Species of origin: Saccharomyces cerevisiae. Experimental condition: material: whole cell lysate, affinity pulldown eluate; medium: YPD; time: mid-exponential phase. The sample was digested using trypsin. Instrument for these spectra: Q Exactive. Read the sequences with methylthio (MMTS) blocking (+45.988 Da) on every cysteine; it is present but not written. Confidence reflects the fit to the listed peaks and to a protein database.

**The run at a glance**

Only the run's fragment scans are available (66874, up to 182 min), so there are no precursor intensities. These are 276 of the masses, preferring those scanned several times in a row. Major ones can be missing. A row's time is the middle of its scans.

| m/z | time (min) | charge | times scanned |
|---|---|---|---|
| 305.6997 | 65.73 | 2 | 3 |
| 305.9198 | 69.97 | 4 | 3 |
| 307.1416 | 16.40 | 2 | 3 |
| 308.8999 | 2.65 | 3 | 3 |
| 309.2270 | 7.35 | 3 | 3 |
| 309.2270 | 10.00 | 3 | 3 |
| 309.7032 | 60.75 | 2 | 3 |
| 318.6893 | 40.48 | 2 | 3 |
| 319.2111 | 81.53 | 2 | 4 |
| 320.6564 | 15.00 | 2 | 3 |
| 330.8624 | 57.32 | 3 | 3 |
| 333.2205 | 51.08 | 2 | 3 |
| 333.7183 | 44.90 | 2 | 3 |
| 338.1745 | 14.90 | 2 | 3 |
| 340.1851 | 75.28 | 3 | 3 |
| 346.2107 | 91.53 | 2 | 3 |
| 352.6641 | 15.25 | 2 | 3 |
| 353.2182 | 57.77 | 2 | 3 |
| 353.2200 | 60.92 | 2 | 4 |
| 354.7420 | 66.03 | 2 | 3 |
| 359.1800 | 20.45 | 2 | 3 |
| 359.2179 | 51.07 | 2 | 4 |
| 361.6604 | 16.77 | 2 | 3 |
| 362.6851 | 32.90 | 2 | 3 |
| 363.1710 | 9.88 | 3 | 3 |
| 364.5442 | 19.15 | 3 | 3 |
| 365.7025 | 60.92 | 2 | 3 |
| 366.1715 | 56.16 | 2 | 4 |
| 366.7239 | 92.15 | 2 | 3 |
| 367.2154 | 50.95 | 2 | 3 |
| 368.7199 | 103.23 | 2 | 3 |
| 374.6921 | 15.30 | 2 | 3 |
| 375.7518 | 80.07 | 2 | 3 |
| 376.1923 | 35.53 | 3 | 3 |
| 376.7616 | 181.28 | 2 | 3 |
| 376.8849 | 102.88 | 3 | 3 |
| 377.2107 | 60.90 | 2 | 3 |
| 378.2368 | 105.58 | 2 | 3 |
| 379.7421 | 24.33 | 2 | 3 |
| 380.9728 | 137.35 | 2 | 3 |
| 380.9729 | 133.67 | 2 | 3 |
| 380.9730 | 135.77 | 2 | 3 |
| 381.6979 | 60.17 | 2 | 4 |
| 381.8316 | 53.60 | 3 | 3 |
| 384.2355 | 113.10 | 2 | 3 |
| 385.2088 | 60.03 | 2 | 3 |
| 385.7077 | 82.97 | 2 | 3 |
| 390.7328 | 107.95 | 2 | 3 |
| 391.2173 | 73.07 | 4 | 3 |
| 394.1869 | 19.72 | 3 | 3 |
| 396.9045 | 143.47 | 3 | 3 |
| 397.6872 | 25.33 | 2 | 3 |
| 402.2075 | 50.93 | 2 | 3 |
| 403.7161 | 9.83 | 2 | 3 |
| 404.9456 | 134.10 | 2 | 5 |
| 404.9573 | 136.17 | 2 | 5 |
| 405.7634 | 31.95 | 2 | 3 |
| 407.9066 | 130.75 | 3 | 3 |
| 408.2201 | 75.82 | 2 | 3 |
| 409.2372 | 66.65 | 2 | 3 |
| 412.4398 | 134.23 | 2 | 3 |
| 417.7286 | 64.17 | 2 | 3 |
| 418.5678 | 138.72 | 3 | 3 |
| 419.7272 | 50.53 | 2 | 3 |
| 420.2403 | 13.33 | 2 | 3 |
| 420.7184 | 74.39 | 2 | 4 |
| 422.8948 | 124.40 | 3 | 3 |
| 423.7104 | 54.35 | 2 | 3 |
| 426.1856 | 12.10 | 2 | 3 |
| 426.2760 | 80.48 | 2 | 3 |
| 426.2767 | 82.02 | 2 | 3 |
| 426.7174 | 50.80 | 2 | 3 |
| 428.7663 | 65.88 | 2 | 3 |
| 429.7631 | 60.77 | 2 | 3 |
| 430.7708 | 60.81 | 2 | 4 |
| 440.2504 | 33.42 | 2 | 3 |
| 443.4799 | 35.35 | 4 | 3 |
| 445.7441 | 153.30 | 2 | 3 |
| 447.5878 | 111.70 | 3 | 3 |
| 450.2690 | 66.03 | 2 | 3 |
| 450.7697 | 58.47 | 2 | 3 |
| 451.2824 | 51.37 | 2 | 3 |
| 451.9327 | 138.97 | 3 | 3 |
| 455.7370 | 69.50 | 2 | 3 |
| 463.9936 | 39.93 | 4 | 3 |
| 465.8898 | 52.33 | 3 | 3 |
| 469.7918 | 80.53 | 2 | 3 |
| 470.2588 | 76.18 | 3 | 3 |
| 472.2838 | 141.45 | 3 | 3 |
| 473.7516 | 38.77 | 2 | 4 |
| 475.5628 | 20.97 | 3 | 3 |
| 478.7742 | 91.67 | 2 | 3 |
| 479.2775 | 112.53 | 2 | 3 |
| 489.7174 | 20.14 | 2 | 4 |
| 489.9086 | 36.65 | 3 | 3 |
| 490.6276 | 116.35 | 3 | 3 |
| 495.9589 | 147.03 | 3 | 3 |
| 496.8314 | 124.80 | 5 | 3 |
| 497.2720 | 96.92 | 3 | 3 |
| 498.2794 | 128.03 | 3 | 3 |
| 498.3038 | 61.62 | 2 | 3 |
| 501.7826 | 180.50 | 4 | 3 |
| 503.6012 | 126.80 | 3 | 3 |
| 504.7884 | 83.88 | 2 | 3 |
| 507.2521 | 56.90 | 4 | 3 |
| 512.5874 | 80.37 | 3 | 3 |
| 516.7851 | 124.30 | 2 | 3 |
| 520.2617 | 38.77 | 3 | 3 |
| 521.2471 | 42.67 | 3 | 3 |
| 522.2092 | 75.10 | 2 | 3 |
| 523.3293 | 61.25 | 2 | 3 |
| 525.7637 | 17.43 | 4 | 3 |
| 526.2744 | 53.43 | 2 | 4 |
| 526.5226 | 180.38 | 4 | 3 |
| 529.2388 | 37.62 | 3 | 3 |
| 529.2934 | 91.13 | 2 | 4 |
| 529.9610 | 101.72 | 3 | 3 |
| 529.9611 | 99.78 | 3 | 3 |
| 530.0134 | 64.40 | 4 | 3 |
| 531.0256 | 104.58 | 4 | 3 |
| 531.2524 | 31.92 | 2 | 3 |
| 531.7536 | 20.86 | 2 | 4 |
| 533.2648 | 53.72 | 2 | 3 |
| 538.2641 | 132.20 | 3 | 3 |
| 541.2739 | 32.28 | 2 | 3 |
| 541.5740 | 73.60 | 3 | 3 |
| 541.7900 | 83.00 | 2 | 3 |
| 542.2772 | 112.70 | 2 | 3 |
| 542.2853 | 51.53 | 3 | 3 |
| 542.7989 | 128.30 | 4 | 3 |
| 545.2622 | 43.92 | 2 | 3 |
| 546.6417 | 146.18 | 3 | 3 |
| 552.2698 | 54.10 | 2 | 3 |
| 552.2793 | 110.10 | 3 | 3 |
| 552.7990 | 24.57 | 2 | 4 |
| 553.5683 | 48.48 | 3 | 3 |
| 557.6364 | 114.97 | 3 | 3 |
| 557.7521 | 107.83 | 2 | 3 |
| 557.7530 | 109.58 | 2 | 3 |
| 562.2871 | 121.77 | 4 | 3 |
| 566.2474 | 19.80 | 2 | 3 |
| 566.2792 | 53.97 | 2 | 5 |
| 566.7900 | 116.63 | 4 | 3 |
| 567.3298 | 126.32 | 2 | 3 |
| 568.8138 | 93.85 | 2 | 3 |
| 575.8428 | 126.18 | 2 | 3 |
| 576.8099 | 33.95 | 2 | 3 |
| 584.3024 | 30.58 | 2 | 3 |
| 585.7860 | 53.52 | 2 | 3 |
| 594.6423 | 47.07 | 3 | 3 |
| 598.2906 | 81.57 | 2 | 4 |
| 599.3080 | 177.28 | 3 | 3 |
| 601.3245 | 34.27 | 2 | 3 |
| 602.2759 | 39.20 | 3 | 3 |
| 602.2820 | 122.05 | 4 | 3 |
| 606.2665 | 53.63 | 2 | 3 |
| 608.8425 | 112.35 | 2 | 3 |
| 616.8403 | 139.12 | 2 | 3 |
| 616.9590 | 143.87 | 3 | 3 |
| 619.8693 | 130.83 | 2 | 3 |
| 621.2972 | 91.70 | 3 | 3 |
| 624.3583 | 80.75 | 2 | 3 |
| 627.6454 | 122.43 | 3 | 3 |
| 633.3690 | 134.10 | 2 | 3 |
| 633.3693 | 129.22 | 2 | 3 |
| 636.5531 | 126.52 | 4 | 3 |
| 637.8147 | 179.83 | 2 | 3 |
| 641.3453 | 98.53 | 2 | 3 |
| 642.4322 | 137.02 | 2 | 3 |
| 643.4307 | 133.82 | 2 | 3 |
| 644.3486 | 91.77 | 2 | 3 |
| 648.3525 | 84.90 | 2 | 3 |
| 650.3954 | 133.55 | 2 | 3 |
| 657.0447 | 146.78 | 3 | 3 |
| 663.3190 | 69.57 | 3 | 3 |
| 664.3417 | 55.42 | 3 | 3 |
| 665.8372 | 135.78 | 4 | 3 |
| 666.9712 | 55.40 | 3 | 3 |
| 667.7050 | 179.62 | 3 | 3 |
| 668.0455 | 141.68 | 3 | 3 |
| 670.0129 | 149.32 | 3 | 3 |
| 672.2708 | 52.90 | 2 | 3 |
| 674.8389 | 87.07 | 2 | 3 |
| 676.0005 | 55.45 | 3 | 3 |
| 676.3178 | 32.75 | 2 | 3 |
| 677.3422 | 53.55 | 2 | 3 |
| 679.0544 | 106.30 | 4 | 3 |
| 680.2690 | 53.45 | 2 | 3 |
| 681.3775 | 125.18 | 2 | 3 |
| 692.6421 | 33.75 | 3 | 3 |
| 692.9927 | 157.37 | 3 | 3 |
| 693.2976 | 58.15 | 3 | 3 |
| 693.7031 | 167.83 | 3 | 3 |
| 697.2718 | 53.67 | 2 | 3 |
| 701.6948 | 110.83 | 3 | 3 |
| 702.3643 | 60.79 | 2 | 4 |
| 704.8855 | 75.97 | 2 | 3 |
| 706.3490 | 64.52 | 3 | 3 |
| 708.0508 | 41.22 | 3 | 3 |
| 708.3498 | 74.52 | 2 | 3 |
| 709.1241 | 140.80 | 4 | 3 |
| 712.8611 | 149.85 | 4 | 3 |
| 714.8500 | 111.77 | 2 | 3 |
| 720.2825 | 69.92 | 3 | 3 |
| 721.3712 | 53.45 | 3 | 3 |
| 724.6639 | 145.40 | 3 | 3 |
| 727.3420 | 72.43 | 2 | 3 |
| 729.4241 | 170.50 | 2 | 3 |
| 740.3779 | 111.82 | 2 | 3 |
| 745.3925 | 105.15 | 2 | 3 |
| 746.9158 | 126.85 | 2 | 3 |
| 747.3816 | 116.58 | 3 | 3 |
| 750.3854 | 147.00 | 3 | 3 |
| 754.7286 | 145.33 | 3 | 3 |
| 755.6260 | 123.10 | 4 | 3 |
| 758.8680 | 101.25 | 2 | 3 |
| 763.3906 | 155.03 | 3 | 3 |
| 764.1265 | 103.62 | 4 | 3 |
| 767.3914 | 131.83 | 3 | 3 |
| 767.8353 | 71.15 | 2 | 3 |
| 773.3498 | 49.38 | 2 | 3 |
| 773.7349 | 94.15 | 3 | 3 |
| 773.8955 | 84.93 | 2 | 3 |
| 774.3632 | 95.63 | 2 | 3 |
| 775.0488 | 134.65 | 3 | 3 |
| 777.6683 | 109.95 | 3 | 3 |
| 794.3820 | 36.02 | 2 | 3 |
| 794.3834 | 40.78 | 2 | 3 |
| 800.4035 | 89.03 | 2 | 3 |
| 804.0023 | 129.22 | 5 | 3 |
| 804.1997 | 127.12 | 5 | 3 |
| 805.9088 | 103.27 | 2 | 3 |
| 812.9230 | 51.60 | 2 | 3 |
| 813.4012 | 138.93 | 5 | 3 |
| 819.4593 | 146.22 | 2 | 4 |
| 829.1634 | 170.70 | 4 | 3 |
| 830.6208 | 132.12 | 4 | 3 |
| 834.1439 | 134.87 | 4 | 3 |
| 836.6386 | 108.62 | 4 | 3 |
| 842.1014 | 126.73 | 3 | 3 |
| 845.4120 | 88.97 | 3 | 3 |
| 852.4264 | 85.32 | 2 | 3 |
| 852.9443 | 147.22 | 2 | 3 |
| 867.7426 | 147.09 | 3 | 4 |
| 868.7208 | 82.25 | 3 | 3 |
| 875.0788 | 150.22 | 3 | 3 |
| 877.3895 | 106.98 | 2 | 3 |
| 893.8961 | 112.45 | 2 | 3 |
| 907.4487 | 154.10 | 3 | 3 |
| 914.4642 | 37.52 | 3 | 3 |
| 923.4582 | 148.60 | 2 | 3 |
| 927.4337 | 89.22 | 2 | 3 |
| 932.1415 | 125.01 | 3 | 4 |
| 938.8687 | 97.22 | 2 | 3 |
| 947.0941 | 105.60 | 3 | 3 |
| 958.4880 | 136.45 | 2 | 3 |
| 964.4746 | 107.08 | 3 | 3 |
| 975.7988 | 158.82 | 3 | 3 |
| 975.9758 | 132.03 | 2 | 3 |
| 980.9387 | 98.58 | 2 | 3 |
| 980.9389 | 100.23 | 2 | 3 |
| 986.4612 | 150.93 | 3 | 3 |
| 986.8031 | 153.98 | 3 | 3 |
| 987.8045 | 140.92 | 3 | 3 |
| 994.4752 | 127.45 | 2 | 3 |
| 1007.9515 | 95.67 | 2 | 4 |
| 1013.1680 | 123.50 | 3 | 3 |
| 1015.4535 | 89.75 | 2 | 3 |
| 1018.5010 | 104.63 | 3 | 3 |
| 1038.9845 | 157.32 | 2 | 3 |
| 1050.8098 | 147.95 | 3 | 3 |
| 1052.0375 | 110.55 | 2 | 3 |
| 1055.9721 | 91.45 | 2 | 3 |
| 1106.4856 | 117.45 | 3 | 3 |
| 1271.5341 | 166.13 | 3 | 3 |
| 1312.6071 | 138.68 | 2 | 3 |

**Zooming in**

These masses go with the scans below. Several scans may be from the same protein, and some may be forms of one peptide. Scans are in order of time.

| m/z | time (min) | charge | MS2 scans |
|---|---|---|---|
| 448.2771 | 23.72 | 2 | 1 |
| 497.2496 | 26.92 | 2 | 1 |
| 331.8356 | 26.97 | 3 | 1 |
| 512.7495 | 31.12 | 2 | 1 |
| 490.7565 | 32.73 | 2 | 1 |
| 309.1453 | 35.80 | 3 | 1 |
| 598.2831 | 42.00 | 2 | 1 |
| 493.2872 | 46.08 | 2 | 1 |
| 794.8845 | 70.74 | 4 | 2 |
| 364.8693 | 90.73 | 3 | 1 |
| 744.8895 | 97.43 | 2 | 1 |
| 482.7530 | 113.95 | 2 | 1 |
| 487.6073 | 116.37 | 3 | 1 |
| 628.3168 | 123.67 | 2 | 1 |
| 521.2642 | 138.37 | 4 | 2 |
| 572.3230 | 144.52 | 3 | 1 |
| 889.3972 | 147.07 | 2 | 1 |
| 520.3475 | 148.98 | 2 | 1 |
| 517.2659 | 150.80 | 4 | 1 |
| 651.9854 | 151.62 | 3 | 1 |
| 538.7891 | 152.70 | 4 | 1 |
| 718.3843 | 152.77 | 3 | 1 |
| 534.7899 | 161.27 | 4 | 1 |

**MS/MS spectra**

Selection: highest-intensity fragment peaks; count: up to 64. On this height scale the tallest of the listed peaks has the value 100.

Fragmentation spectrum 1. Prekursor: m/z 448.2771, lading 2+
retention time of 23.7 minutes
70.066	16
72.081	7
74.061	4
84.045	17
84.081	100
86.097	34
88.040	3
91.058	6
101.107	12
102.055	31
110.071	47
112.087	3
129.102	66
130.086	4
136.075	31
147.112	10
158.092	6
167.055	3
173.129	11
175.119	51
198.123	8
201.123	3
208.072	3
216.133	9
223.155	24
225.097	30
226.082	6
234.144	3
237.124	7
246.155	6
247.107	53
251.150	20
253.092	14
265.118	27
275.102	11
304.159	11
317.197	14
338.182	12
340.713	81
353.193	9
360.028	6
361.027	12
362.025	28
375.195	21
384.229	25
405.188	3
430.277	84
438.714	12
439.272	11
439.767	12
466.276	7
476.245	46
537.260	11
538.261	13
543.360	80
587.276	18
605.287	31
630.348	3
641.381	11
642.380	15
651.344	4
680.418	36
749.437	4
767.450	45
Match: KSHILAAR
Confidence: 99%
Peak labels: 175.119 = y_1; 246.155 = y_2; 430.277 = y_4; 543.360 = y_5; 680.418 = y_6; 340.713 = y_6(2+); 767.450 = y_7; 384.229 = y_7(2+); 216.133 = b_2; 353.193 = b_3; 466.276 = b_4; 158.092 = y_1-NH3; 749.437 = y_7-H2O; 198.123 = b_2-H2O; 101.107 = a_1; 439.272 = parent-H2O(2+); 439.767 = parent-NH3(2+); 223.155 = int(HI-CO); 225.097 = int(SH); 251.150 = int(HI); 338.182 = int(SHI); 84.081 = imm. K-NH3; 86.097 = imm. L/I; 110.071 = imm. H; 112.087 = imm. R-NH3

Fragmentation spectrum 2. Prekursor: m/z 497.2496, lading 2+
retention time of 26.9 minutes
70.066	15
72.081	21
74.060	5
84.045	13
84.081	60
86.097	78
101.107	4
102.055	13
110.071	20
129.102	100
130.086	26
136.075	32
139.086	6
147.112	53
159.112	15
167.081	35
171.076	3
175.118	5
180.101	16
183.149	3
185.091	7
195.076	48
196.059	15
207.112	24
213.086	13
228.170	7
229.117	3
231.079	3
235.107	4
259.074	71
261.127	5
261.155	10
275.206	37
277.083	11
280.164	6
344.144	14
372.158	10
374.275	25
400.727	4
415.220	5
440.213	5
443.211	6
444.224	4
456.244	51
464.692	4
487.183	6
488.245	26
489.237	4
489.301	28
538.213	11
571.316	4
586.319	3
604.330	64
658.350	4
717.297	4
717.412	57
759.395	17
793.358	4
Match: EM[Oxidation]IDDVKK
Confidence: 99%
Peak labels: 147.112 = y_1; 275.206 = y_2; 374.275 = y_3; 489.301 = y_4; 604.330 = y_5; 717.412 = y_6; 277.083 = b_2; 129.102 = y_1-H2O; 130.086 = y_1-NH3; 586.319 = y_5-H2O; 213.086 = b_2-CH4SO; 259.074 = b_2-H2O; 372.158 = b_3-H2O; 487.183 = b_4-H2O; 102.055 = a_1; 488.245 = parent-H2O(2+); 228.170 = int(VK); 229.117 = int(ID); 261.127 = int(M[Oxidation]I); 344.144 = int(IDD); 443.211 = int(IDDV); 72.081 = imm. V; 84.045 = imm. E-H2O; 84.081 = imm. K-NH3; 86.097 = imm. L/I; 101.107 = imm. K

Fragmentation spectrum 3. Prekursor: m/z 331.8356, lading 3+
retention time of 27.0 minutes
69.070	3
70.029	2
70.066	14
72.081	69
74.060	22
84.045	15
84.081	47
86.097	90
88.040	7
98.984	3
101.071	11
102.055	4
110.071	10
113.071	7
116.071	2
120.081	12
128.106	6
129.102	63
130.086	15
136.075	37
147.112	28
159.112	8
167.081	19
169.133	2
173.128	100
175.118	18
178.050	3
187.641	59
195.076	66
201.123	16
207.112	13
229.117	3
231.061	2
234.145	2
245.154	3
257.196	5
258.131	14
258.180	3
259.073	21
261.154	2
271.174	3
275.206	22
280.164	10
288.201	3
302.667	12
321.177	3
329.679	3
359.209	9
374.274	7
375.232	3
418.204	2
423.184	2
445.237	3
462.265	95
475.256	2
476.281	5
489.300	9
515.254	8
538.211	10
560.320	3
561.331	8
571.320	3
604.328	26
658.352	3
Same neutral mass as scan 2, in a different charge state and at about the same time. Recurring here: that scan's y_1, y_2, y_3, y_4 and y_5.
Match: EM[Oxidation]IDDVKK
Confidence: 99%
Peak labels: 147.112 = y_1; 74.060 = y_1(2+); 275.206 = y_2; 374.274 = y_3; 187.641 = y_3(2+); 489.300 = y_4; 245.154 = y_4(2+); 604.328 = y_5; 302.667 = y_5(2+); 359.209 = y_6(2+); 129.102 = y_1-H2O; 130.086 = y_1-NH3; 257.196 = y_2-H2O; 258.180 = y_2-NH3; 259.073 = b_2-H2O; 102.055 = a_1; 72.081 = imm. V; 84.045 = imm. E-H2O; 84.081 = imm. K-NH3; 86.097 = imm. L/I; 88.040 = imm. D

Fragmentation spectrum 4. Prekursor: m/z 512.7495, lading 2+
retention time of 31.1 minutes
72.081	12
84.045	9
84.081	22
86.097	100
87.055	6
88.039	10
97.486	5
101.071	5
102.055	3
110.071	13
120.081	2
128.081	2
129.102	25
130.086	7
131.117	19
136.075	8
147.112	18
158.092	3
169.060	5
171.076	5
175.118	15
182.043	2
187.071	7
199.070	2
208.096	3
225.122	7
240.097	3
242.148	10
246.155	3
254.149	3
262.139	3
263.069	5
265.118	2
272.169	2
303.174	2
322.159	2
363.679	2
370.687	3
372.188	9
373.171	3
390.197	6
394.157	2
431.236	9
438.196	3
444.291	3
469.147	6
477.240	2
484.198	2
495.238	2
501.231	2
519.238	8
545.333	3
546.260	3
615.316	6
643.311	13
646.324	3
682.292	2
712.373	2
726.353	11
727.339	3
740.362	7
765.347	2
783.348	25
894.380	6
Match: LQTYEQDK
Confidence: 99%
Peak labels: 147.112 = y_1; 262.139 = y_2; 390.197 = y_3; 519.238 = y_4; 783.348 = y_6; 242.148 = b_2; 129.102 = y_1-H2O; 130.086 = y_1-NH3; 372.188 = y_3-H2O; 373.171 = y_3-NH3; 501.231 = y_4-H2O; 894.380 = y_7-NH3; 225.122 = b_2-NH3; 265.118 = int(TY); 394.157 = int(TYE); 84.045 = imm. E-H2O; 84.081 = imm. K-NH3; 86.097 = imm. L/I; 88.039 = imm. D; 101.071 = imm. Q; 102.055 = imm. E; 136.075 = imm. Y

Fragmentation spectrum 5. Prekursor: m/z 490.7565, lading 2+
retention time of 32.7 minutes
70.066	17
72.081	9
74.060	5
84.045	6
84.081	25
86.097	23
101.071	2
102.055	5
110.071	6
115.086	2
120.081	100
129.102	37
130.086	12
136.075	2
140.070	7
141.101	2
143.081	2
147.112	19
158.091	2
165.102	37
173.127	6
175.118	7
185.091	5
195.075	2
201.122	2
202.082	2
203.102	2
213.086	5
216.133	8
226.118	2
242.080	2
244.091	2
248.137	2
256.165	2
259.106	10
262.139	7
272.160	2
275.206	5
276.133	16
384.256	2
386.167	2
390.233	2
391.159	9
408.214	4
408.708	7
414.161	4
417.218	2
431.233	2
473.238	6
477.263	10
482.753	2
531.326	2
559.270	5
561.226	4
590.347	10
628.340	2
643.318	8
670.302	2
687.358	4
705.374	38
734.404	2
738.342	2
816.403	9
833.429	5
Match: FQDLSKDK
Confidence: 99%
Peak labels: 147.112 = y_1; 262.139 = y_2; 390.233 = y_3; 477.263 = y_4; 590.347 = y_5; 705.374 = y_6; 833.429 = y_7; 417.218 = y_7(2+); 276.133 = b_2; 391.159 = b_3; 129.102 = y_1-H2O; 130.086 = y_1-NH3; 687.358 = y_6-H2O; 816.403 = y_7-NH3; 408.214 = y_7-H2O(2+); 408.708 = y_7-NH3(2+); 259.106 = b_2-NH3; 248.137 = a_2; 173.127 = int(LS-CO); 201.122 = int(LS); 216.133 = int(SK); 244.091 = int(QD); 84.045 = imm. Q-NH3; 84.081 = imm. K-NH3; 86.097 = imm. L/I; 101.071 = imm. Q; 120.081 = imm. F

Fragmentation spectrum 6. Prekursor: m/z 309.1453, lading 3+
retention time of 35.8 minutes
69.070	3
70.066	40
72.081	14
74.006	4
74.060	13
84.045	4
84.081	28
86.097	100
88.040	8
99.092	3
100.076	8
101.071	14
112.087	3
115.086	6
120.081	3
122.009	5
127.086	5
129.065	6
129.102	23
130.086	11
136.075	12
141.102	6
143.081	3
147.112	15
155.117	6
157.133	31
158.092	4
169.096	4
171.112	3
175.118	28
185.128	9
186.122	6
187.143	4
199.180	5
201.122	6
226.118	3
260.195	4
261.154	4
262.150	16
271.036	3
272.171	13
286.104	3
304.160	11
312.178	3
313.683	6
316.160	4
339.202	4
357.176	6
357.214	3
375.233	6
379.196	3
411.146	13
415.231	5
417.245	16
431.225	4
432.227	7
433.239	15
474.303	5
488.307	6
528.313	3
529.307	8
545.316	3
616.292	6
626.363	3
Match: DKLGTCSR
Confidence: 90%
Peak labels: 175.118 = y_1; 262.150 = y_2; 411.146 = y_3; 357.214 = b_3; 158.092 = y_1-NH3; 226.118 = b_2-H2O; 339.202 = b_3-H2O; 88.040 = a_1; 74.060 = imm. T; 84.081 = imm. K-NH3; 86.097 = imm. L/I; 112.087 = imm. R-NH3

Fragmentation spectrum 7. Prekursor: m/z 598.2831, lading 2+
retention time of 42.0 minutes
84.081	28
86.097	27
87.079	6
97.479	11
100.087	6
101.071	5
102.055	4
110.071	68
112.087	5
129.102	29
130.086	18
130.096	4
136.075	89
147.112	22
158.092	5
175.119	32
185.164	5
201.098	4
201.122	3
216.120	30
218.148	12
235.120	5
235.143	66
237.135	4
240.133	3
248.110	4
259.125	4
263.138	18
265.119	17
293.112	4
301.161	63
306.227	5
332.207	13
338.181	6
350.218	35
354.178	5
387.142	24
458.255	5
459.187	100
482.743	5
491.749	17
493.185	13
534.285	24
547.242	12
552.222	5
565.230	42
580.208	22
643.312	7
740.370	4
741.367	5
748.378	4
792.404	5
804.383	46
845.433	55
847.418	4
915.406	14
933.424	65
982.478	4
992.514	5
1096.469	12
Match: VYEGSINEER
Confidence: 99%
Peak labels: 175.119 = y_1; 547.242 = y_4; 804.383 = y_7; 933.424 = y_8; 1096.469 = y_9; 263.138 = b_2; 158.092 = y_1-NH3; 643.312 = y_5-NH3; 915.406 = y_8-H2O; 235.143 = a_2; 86.097 = imm. L/I; 102.055 = imm. E; 112.087 = imm. R-NH3; 136.075 = imm. Y

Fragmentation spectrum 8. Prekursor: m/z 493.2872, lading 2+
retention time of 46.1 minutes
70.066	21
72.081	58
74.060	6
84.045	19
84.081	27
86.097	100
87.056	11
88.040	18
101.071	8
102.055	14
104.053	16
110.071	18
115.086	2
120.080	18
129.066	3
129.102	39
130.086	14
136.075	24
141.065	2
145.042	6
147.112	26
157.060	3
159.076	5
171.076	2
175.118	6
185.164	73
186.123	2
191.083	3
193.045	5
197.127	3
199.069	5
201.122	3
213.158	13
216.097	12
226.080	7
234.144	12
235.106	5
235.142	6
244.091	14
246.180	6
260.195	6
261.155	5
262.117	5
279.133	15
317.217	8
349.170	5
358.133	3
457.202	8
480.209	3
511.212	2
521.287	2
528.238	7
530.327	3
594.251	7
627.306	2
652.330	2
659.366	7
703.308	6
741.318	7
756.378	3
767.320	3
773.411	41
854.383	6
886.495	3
Match: VINENVAVK
Confidence: 99%
Peak labels: 147.112 = y_1; 246.180 = y_2; 317.217 = y_3; 530.327 = y_5; 659.366 = y_6; 773.411 = y_7; 886.495 = y_8; 213.158 = b_2; 129.102 = y_1-H2O; 130.086 = y_1-NH3; 756.378 = y_7-NH3; 652.330 = b_6-NH3; 185.164 = a_2; 358.133 = int(NEN); 457.202 = int(NENV); 72.081 = imm. V; 84.045 = imm. E-H2O; 84.081 = imm. K-NH3; 86.097 = imm. L/I; 87.056 = imm. N; 102.055 = imm. E
Further peaks fit a co-eluting peptide: NEFNMDSK/2 at m/z 492.71, with 234.144 = y_2; 244.091 = b_2; 349.170 = y_3; 480.209 = y_4; 594.251 = y_5; 741.318 = y_6

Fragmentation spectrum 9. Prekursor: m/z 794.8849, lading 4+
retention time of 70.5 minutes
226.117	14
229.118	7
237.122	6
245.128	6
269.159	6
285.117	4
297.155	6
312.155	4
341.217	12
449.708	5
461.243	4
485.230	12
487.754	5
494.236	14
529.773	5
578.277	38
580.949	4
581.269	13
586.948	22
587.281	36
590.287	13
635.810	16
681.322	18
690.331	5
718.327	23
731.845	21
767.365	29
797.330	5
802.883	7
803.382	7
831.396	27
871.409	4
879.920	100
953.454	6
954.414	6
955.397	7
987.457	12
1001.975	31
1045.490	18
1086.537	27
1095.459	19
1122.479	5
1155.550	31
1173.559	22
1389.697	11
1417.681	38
Match: none found

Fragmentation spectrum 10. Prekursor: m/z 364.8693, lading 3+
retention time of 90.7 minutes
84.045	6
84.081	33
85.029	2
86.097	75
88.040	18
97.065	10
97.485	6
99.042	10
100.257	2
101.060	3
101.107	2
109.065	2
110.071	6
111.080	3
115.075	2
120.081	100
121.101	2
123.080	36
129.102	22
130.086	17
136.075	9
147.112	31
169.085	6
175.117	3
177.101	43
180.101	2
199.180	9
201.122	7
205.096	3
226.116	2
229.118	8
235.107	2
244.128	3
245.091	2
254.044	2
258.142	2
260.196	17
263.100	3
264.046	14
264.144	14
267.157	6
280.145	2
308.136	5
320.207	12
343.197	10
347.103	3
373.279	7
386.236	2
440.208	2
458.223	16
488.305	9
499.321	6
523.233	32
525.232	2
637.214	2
Match: KDVDFDLIK
Confidence: 99%
Peak labels: 147.112 = y_1; 260.196 = y_2; 373.279 = y_3; 488.305 = y_4; 244.128 = b_2; 343.197 = b_3; 458.223 = b_4; 129.102 = y_1-H2O; 130.086 = y_1-NH3; 226.116 = b_2-H2O; 440.208 = b_4-H2O; 101.107 = a_1; 201.122 = int(DL-CO); 229.118 = int(DL); 235.107 = int(DF-CO); 263.100 = int(DF); 84.081 = imm. K-NH3; 86.097 = imm. L/I; 88.040 = imm. D; 120.081 = imm. F

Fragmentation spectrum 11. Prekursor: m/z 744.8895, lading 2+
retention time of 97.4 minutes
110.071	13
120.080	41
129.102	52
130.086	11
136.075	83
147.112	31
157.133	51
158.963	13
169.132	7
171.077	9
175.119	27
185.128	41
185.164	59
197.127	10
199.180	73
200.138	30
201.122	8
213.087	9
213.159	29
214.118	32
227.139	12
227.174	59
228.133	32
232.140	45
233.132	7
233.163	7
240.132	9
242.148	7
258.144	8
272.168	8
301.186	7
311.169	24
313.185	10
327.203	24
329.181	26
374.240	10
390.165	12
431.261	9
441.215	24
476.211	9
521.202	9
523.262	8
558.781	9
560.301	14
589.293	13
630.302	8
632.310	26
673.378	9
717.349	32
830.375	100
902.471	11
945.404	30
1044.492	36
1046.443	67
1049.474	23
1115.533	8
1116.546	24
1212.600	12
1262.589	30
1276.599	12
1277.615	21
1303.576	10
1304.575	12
Match: VINLDNM[Oxidation]IEGNIK
Confidence: 99%
Peak labels: 147.112 = y_1; 374.240 = y_3; 431.261 = y_4; 560.301 = y_5; 673.378 = y_6; 1049.474 = y_9; 1276.599 = y_11; 213.159 = b_2; 327.203 = b_3; 1115.533 = b_10; 129.102 = y_1-H2O; 130.086 = y_1-NH3; 630.302 = y_11-NH3(2+); 185.164 = a_2

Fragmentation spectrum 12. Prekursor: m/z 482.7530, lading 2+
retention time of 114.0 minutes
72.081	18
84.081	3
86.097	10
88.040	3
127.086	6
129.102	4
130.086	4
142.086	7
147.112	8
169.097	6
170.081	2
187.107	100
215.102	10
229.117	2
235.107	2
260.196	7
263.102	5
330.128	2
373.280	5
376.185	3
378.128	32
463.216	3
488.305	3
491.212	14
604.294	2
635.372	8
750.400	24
Relative to scan 10, the neutral mass is about 128.09 Da lighter. Recurring here: that scan's y_1, y_2, y_3 and y_4. Moved by the same mass: scan 10's b_3 to 215.102 (b_2 here), b_4 to 330.128 (b_3 here).
Match: DVDFDLIK
Confidence: 99%
Peak labels: 147.112 = y_1; 260.196 = y_2; 373.280 = y_3; 488.305 = y_4; 635.372 = y_5; 750.400 = y_6; 215.102 = b_2; 330.128 = b_3; 129.102 = y_1-H2O; 130.086 = y_1-NH3; 88.040 = a_1; 187.107 = a_2; 229.117 = int(DL); 235.107 = int(DF-CO); 263.102 = int(DF); 376.185 = int(FDL); 378.128 = int(DFD); 491.212 = int(DFDL); 72.081 = imm. V; 84.081 = imm. K-NH3; 86.097 = imm. L/I

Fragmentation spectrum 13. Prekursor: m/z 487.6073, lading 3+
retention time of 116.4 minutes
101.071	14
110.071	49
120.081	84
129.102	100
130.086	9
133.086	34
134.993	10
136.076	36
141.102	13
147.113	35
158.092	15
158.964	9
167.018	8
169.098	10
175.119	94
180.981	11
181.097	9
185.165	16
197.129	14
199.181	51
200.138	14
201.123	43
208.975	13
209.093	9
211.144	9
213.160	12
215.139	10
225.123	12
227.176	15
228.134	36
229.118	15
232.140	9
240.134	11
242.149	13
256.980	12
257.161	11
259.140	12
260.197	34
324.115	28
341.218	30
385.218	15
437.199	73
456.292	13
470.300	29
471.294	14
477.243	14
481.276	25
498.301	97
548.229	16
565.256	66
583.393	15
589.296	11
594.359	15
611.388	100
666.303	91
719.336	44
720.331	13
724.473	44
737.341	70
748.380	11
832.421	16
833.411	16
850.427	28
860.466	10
Match: KQQILLATQLCR
Confidence: 99%
Peak labels: 175.119 = y_1; 324.115 = y_2; 437.199 = y_3; 565.256 = y_4; 666.303 = y_5; 737.341 = y_6; 850.427 = y_7; 257.161 = b_2; 385.218 = b_3; 498.301 = b_4; 611.388 = b_5; 724.473 = b_6; 158.092 = y_1-NH3; 548.229 = y_4-NH3; 719.336 = y_6-H2O; 832.421 = y_7-H2O; 833.411 = y_7-NH3; 240.134 = b_2-NH3; 120.081 = b_2-H2O(2+); 481.276 = b_4-NH3; 594.359 = b_5-NH3; 583.393 = a_5; 199.181 = int(IL-CO); 227.176 = int(IL); 242.149 = int(QI); 101.071 = imm. Q

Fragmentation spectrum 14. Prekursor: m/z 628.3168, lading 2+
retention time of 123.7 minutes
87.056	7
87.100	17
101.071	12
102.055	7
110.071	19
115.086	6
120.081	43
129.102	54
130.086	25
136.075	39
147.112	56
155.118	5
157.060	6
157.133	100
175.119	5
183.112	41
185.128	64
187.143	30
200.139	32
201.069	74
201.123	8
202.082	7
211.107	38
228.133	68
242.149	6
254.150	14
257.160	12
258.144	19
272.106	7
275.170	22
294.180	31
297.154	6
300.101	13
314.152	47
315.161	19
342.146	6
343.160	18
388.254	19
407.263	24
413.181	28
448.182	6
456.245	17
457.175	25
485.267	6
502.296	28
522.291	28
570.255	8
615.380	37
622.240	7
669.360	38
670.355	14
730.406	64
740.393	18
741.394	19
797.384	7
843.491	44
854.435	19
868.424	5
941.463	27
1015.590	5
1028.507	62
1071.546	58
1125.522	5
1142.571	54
Match: LNSSNAFDIFK
Confidence: 99%
Peak labels: 147.112 = y_1; 294.180 = y_2; 407.263 = y_3; 522.291 = y_4; 669.360 = y_5; 740.393 = y_6; 854.435 = y_7; 941.463 = y_8; 1028.507 = y_9; 228.133 = b_2; 315.161 = b_3; 129.102 = y_1-H2O; 130.086 = y_1-NH3; 1125.522 = y_10-NH3; 211.107 = b_2-NH3; 297.154 = b_3-H2O; 570.255 = b_6-NH3; 200.139 = a_2; 448.182 = int(NAFD); 87.056 = imm. N; 120.081 = imm. F

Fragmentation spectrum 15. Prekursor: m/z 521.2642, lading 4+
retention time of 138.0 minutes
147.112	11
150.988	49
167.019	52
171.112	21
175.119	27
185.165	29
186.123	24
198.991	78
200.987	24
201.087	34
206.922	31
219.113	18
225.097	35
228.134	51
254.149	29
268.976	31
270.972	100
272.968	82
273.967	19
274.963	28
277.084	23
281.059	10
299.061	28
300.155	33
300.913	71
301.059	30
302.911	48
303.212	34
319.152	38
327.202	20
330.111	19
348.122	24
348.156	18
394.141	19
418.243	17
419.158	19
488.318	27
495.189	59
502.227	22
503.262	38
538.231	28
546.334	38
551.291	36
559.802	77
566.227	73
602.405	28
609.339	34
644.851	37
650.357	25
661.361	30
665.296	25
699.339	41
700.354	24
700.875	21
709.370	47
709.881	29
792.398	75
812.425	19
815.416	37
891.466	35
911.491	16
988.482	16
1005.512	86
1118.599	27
Match: FAEM[Oxidation]AVEAVINVMDKDRK
Confidence: 99%
Peak labels: 147.112 = y_1; 303.212 = y_2; 418.243 = y_3; 546.334 = y_4; 661.361 = y_5; 792.398 = y_6; 891.466 = y_7; 1005.512 = y_8; 503.262 = y_8(2+); 1118.599 = y_9; 559.802 = y_9(2+); 609.339 = y_10(2+); 644.851 = y_11(2+); 709.370 = y_12(2+); 219.113 = b_2; 348.156 = b_3; 495.189 = b_4; 566.227 = b_5; 665.296 = b_6; 988.482 = y_8-NH3; 551.291 = y_9-NH3(2+); 700.875 = y_12-NH3(2+); 502.227 = b_5-CH4SO; 538.231 = a_5; 300.155 = int(AVE); 327.202 = int(VIN); 330.111 = int(AEM[Oxidation]-H2O); 348.122 = int(AEM[Oxidation]); 419.158 = int(AEM[Oxidation]A)

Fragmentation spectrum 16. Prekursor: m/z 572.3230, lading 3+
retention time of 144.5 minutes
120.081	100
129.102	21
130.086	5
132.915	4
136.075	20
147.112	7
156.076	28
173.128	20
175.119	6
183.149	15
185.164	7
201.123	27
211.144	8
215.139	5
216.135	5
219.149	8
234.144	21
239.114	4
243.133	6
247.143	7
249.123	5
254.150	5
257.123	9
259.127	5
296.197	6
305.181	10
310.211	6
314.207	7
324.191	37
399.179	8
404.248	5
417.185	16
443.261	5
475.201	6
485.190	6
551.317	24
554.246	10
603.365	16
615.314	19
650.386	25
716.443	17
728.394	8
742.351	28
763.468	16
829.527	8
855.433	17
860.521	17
Match: FTHLQDLPLVFVASK
Confidence: 99%
Peak labels: 147.112 = y_1; 234.144 = y_2; 305.181 = y_3; 404.248 = y_4; 551.317 = y_5; 650.386 = y_6; 763.468 = y_7; 860.521 = y_8; 249.123 = b_2; 742.351 = b_6; 855.433 = b_7; 129.102 = y_1-H2O; 130.086 = y_1-NH3; 216.135 = y_2-H2O; 183.149 = int(LP-CO); 211.144 = int(LP); 219.149 = int(VF-CO); 239.114 = int(TH); 247.143 = int(VF); 310.211 = int(PLV); 120.081 = imm. F

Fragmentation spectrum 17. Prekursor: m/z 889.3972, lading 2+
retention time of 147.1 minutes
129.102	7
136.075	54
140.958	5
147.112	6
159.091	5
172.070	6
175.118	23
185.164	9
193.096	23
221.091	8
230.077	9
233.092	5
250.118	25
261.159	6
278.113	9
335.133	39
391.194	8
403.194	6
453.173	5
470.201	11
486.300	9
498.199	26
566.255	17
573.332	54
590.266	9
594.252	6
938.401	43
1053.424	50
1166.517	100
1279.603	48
Match: GYNYILDCTDSPLTR at M+1
Confidence: 99%
Peak labels: 175.118 = y_1; 486.300 = y_4; 573.332 = y_5; 938.401 = y_8; 1053.424 = y_9; 1166.517 = y_10; 1279.603 = y_11; 221.091 = b_2; 335.133 = b_3; 498.199 = b_4; 594.252 = b_5-NH3; 193.096 = a_2; 470.201 = a_4; 250.118 = int(YN-CO); 278.113 = int(YN); 391.194 = int(NYI); 136.075 = imm. Y

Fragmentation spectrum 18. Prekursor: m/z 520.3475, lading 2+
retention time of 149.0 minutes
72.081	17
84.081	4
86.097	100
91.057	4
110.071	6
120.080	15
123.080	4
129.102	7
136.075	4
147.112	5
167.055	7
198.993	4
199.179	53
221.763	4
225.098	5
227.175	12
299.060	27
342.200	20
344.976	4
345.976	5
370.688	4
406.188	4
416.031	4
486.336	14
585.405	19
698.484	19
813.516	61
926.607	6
Match: LIDLVVVLR
Confidence: 99%
Peak labels: 486.336 = y_4; 585.405 = y_5; 698.484 = y_6; 813.516 = y_7; 926.607 = y_8; 227.175 = b_2; 342.200 = b_3; 199.179 = a_2; 72.081 = imm. V; 86.097 = imm. L/I

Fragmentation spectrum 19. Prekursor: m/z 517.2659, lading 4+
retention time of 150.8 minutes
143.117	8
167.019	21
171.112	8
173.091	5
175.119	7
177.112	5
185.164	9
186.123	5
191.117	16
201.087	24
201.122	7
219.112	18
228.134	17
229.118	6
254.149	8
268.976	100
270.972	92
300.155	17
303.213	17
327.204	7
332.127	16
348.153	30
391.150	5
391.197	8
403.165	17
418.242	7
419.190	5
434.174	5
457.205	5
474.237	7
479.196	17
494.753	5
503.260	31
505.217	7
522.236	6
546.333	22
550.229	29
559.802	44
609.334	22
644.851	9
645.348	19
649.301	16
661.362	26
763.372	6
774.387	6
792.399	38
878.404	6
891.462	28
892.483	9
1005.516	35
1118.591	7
Against scan 15, this peptide measures about 15.99 Da lighter. Recurring here: scan 15's y_6, y_7, y_8, y_8(2+), y_9, y_9(2+), y_10(2+) and y_11(2+). Shifted by that mass: that scan's b_4 to 479.196, b_5 to 550.229, b_6 to 649.301.
Match: FAEMAVEAVINVMDKDRK
Confidence: 99%
Peak labels: 303.213 = y_2; 418.242 = y_3; 546.333 = y_4; 661.362 = y_5; 792.399 = y_6; 891.462 = y_7; 1005.516 = y_8; 503.260 = y_8(2+); 1118.591 = y_9; 559.802 = y_9(2+); 609.334 = y_10(2+); 644.851 = y_11(2+); 219.112 = b_2; 348.153 = b_3; 479.196 = b_4; 550.229 = b_5; 649.301 = b_6; 774.387 = y_6-H2O; 494.753 = y_8-NH3(2+); 191.117 = a_2; 522.236 = a_5; 143.117 = int(AV-CO); 171.112 = int(AV); 173.091 = int(AE-CO); 201.087 = int(AE); 201.122 = int(VE-CO); 228.134 = int(IN); 229.118 = int(VE); 300.155 = int(AVE); 327.204 = int(VIN); 332.127 = int(AEM); 403.165 = int(AEMA); 474.237 = int(VMDK)

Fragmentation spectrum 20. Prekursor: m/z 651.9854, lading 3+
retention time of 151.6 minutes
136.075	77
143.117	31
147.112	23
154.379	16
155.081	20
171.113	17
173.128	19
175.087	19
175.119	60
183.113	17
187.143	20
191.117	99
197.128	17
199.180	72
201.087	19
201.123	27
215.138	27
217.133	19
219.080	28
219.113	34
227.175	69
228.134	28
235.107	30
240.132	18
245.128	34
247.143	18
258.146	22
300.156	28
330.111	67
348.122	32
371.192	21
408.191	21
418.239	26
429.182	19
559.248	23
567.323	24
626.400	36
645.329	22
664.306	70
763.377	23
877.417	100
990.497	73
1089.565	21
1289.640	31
Compared with scan 15, the neutral mass is about 128.09 Da lighter. The peaks in common include that scan's b_2. Moved by the same mass: that scan's y_2 to 175.119 (y_1 here), y_4 to 418.239 (y_3 here), y_6 to 664.306 (y_5 here), y_7 to 763.377 (y_6 here), y_8 to 877.417 (y_7 here).
Match: FAEM[Oxidation]AVEAVINVMDKDR
Confidence: 99%
Peak labels: 175.119 = y_1; 418.239 = y_3; 664.306 = y_5; 763.377 = y_6; 877.417 = y_7; 990.497 = y_8; 1089.565 = y_9; 1289.640 = y_11; 645.329 = y_11(2+); 219.113 = b_2; 191.117 = a_2; 300.156 = int(AVE); 330.111 = int(AEM[Oxidation]-H2O); 348.122 = int(AEM[Oxidation]); 371.192 = int(AVEA)

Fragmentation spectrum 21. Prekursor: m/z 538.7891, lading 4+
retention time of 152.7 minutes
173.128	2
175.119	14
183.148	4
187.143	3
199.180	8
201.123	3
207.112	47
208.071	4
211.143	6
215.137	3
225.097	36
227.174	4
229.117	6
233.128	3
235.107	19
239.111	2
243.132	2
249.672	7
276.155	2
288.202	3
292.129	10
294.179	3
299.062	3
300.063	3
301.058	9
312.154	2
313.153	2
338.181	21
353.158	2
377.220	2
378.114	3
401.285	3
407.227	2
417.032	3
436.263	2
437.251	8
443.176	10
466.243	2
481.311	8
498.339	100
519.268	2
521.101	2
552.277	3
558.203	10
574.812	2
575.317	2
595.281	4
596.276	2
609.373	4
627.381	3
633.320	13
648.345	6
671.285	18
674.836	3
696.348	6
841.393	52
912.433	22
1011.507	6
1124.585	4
Match: SHIVDEDKLLDM[Oxidation]LEPLLR
Confidence: 99%
Peak labels: 175.119 = y_1; 288.202 = y_2; 401.285 = y_3; 498.339 = y_4; 249.672 = y_4(2+); 627.381 = y_5; 225.097 = b_2; 338.181 = b_3; 437.251 = b_4; 552.277 = b_5; 519.268 = b_9(2+); 633.320 = b_11(2+); 481.311 = y_4-NH3; 609.373 = y_5-H2O; 183.148 = int(PL-CO); 199.180 = int(LL-CO); 201.123 = int(LD-CO); 211.143 = int(PL); 215.137 = int(LE-CO); 227.174 = int(LL); 229.117 = int(LD); 243.132 = int(LE)

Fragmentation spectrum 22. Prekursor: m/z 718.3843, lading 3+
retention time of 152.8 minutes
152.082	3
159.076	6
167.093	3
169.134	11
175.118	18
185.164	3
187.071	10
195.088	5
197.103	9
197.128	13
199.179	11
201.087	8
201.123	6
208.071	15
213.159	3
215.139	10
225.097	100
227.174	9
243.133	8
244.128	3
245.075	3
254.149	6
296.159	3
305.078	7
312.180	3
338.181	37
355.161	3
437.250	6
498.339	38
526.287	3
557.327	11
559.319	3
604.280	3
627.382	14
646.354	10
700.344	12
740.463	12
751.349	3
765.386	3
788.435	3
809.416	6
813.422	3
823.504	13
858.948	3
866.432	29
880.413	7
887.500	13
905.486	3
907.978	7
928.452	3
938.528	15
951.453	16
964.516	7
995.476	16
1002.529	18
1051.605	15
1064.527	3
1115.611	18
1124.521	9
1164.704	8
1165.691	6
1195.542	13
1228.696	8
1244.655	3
Match: SHIVDEDKLLDM[Oxidation]LEPLLR at M+1
Confidence: 99%
Peak labels: 175.118 = y_1; 498.339 = y_4; 627.382 = y_5; 740.463 = y_6; 887.500 = y_7; 1002.529 = y_8; 1115.611 = y_9; 1228.696 = y_10; 907.978 = y_15(2+); 964.516 = y_16(2+); 225.097 = b_2; 338.181 = b_3; 437.250 = b_4; 823.504 = y_7-CH4SO; 938.528 = y_8-CH4SO; 1051.605 = y_9-CH4SO; 1164.704 = y_10-CH4SO; 197.103 = a_2; 185.164 = int(IV-CO); 199.179 = int(LL-CO); 213.159 = int(IV); 215.139 = int(LE-CO); 227.174 = int(LL); 243.133 = int(LE); 244.128 = int(DK); 245.075 = int(DE)

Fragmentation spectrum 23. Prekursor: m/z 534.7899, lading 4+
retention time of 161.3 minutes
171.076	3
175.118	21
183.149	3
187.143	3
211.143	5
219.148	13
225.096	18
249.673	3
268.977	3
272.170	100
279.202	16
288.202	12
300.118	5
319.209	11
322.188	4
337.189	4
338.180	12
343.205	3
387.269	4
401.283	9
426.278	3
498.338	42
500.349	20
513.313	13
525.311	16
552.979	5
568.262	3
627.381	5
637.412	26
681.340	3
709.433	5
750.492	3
Against scan 21, this peptide measures about 16.00 Da lighter. Recurring here: scan 21's b_2, b_3, y_1, y_2, y_3, y_4, y_4(2+) and y_5.
Match: SHIVDEDKLLDMLEPLLR
Confidence: 90%
Peak labels: 175.118 = y_1; 288.202 = y_2; 401.283 = y_3; 498.338 = y_4; 249.673 = y_4(2+); 627.381 = y_5; 225.096 = b_2; 338.180 = b_3

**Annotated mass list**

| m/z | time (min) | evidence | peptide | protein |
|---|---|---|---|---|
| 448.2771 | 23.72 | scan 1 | KSHILAAR | CCT5 |
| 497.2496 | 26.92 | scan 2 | EM[Oxidation]IDDVKK | CCT5 |
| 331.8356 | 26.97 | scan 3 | EM[Oxidation]IDDVKK | CCT5 |
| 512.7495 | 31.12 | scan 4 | LQTYEQDK | CCT5 |
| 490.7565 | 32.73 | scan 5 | FQDLSKDK | CCT5 |
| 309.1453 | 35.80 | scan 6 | DKLGTCSR | CCT5 |
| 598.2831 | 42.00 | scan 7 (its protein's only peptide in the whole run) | VYEGSINEER | ERD1 (rests on one peptide) |
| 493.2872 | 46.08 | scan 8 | VINENVAVK | ROT2 |
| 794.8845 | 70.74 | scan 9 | not assigned | - |
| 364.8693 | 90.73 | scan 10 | KDVDFDLIK | CCT5 |
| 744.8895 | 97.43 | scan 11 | VINLDNM[Oxidation]IEGNIK | DAS2 |
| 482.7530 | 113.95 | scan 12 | DVDFDLIK | CCT5 |
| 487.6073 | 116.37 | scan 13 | KQQILLATQLCR | CCT5 |
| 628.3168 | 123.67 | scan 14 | LNSSNAFDIFK | UBA4 |
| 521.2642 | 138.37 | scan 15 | FAEM[Oxidation]AVEAVINVMDKDRK | CCT5 |
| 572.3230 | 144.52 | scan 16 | FTHLQDLPLVFVASK | GEM1 |
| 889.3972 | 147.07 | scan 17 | GYNYILDCTDSPLTR at M+1 | UBA4 |
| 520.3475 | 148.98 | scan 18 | LIDLVVVLR | FAP7 |
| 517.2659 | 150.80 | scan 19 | FAEMAVEAVINVMDKDRK | CCT5 |
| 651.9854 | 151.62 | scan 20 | FAEM[Oxidation]AVEAVINVMDKDR | CCT5 |
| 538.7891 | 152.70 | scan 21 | SHIVDEDKLLDM[Oxidation]LEPLLR | FAP7 |
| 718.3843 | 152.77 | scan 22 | SHIVDEDKLLDM[Oxidation]LEPLLR at M+1 | FAP7 |
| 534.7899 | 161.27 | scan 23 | SHIVDEDKLLDMLEPLLR | FAP7 |

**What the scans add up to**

- Scans 1, 2, 3, 4, 5, 6, 10, 12, 13, 15, 19 and 20: 10 peptides of T-complex protein 1 subunit epsilon (CCT5, P40413). These scans cover residues 48-55, 200-225, 298-305, 308-315, 366-379 and 535-546 of its 562 residues.
- Scans 14 and 17: 2 peptides of Adenylyltransferase and sulfurtransferase UBA4 (UBA4, P38820). These scans cover residues 146-171 of its 440 residues.
- Scans 18, 21, 22 and 23: 2 peptides of Adenylate kinase isoenzyme 6 homolog FAP7 (FAP7, Q12055). These scans cover residues 58-75 and 93-101 of its 197 residues.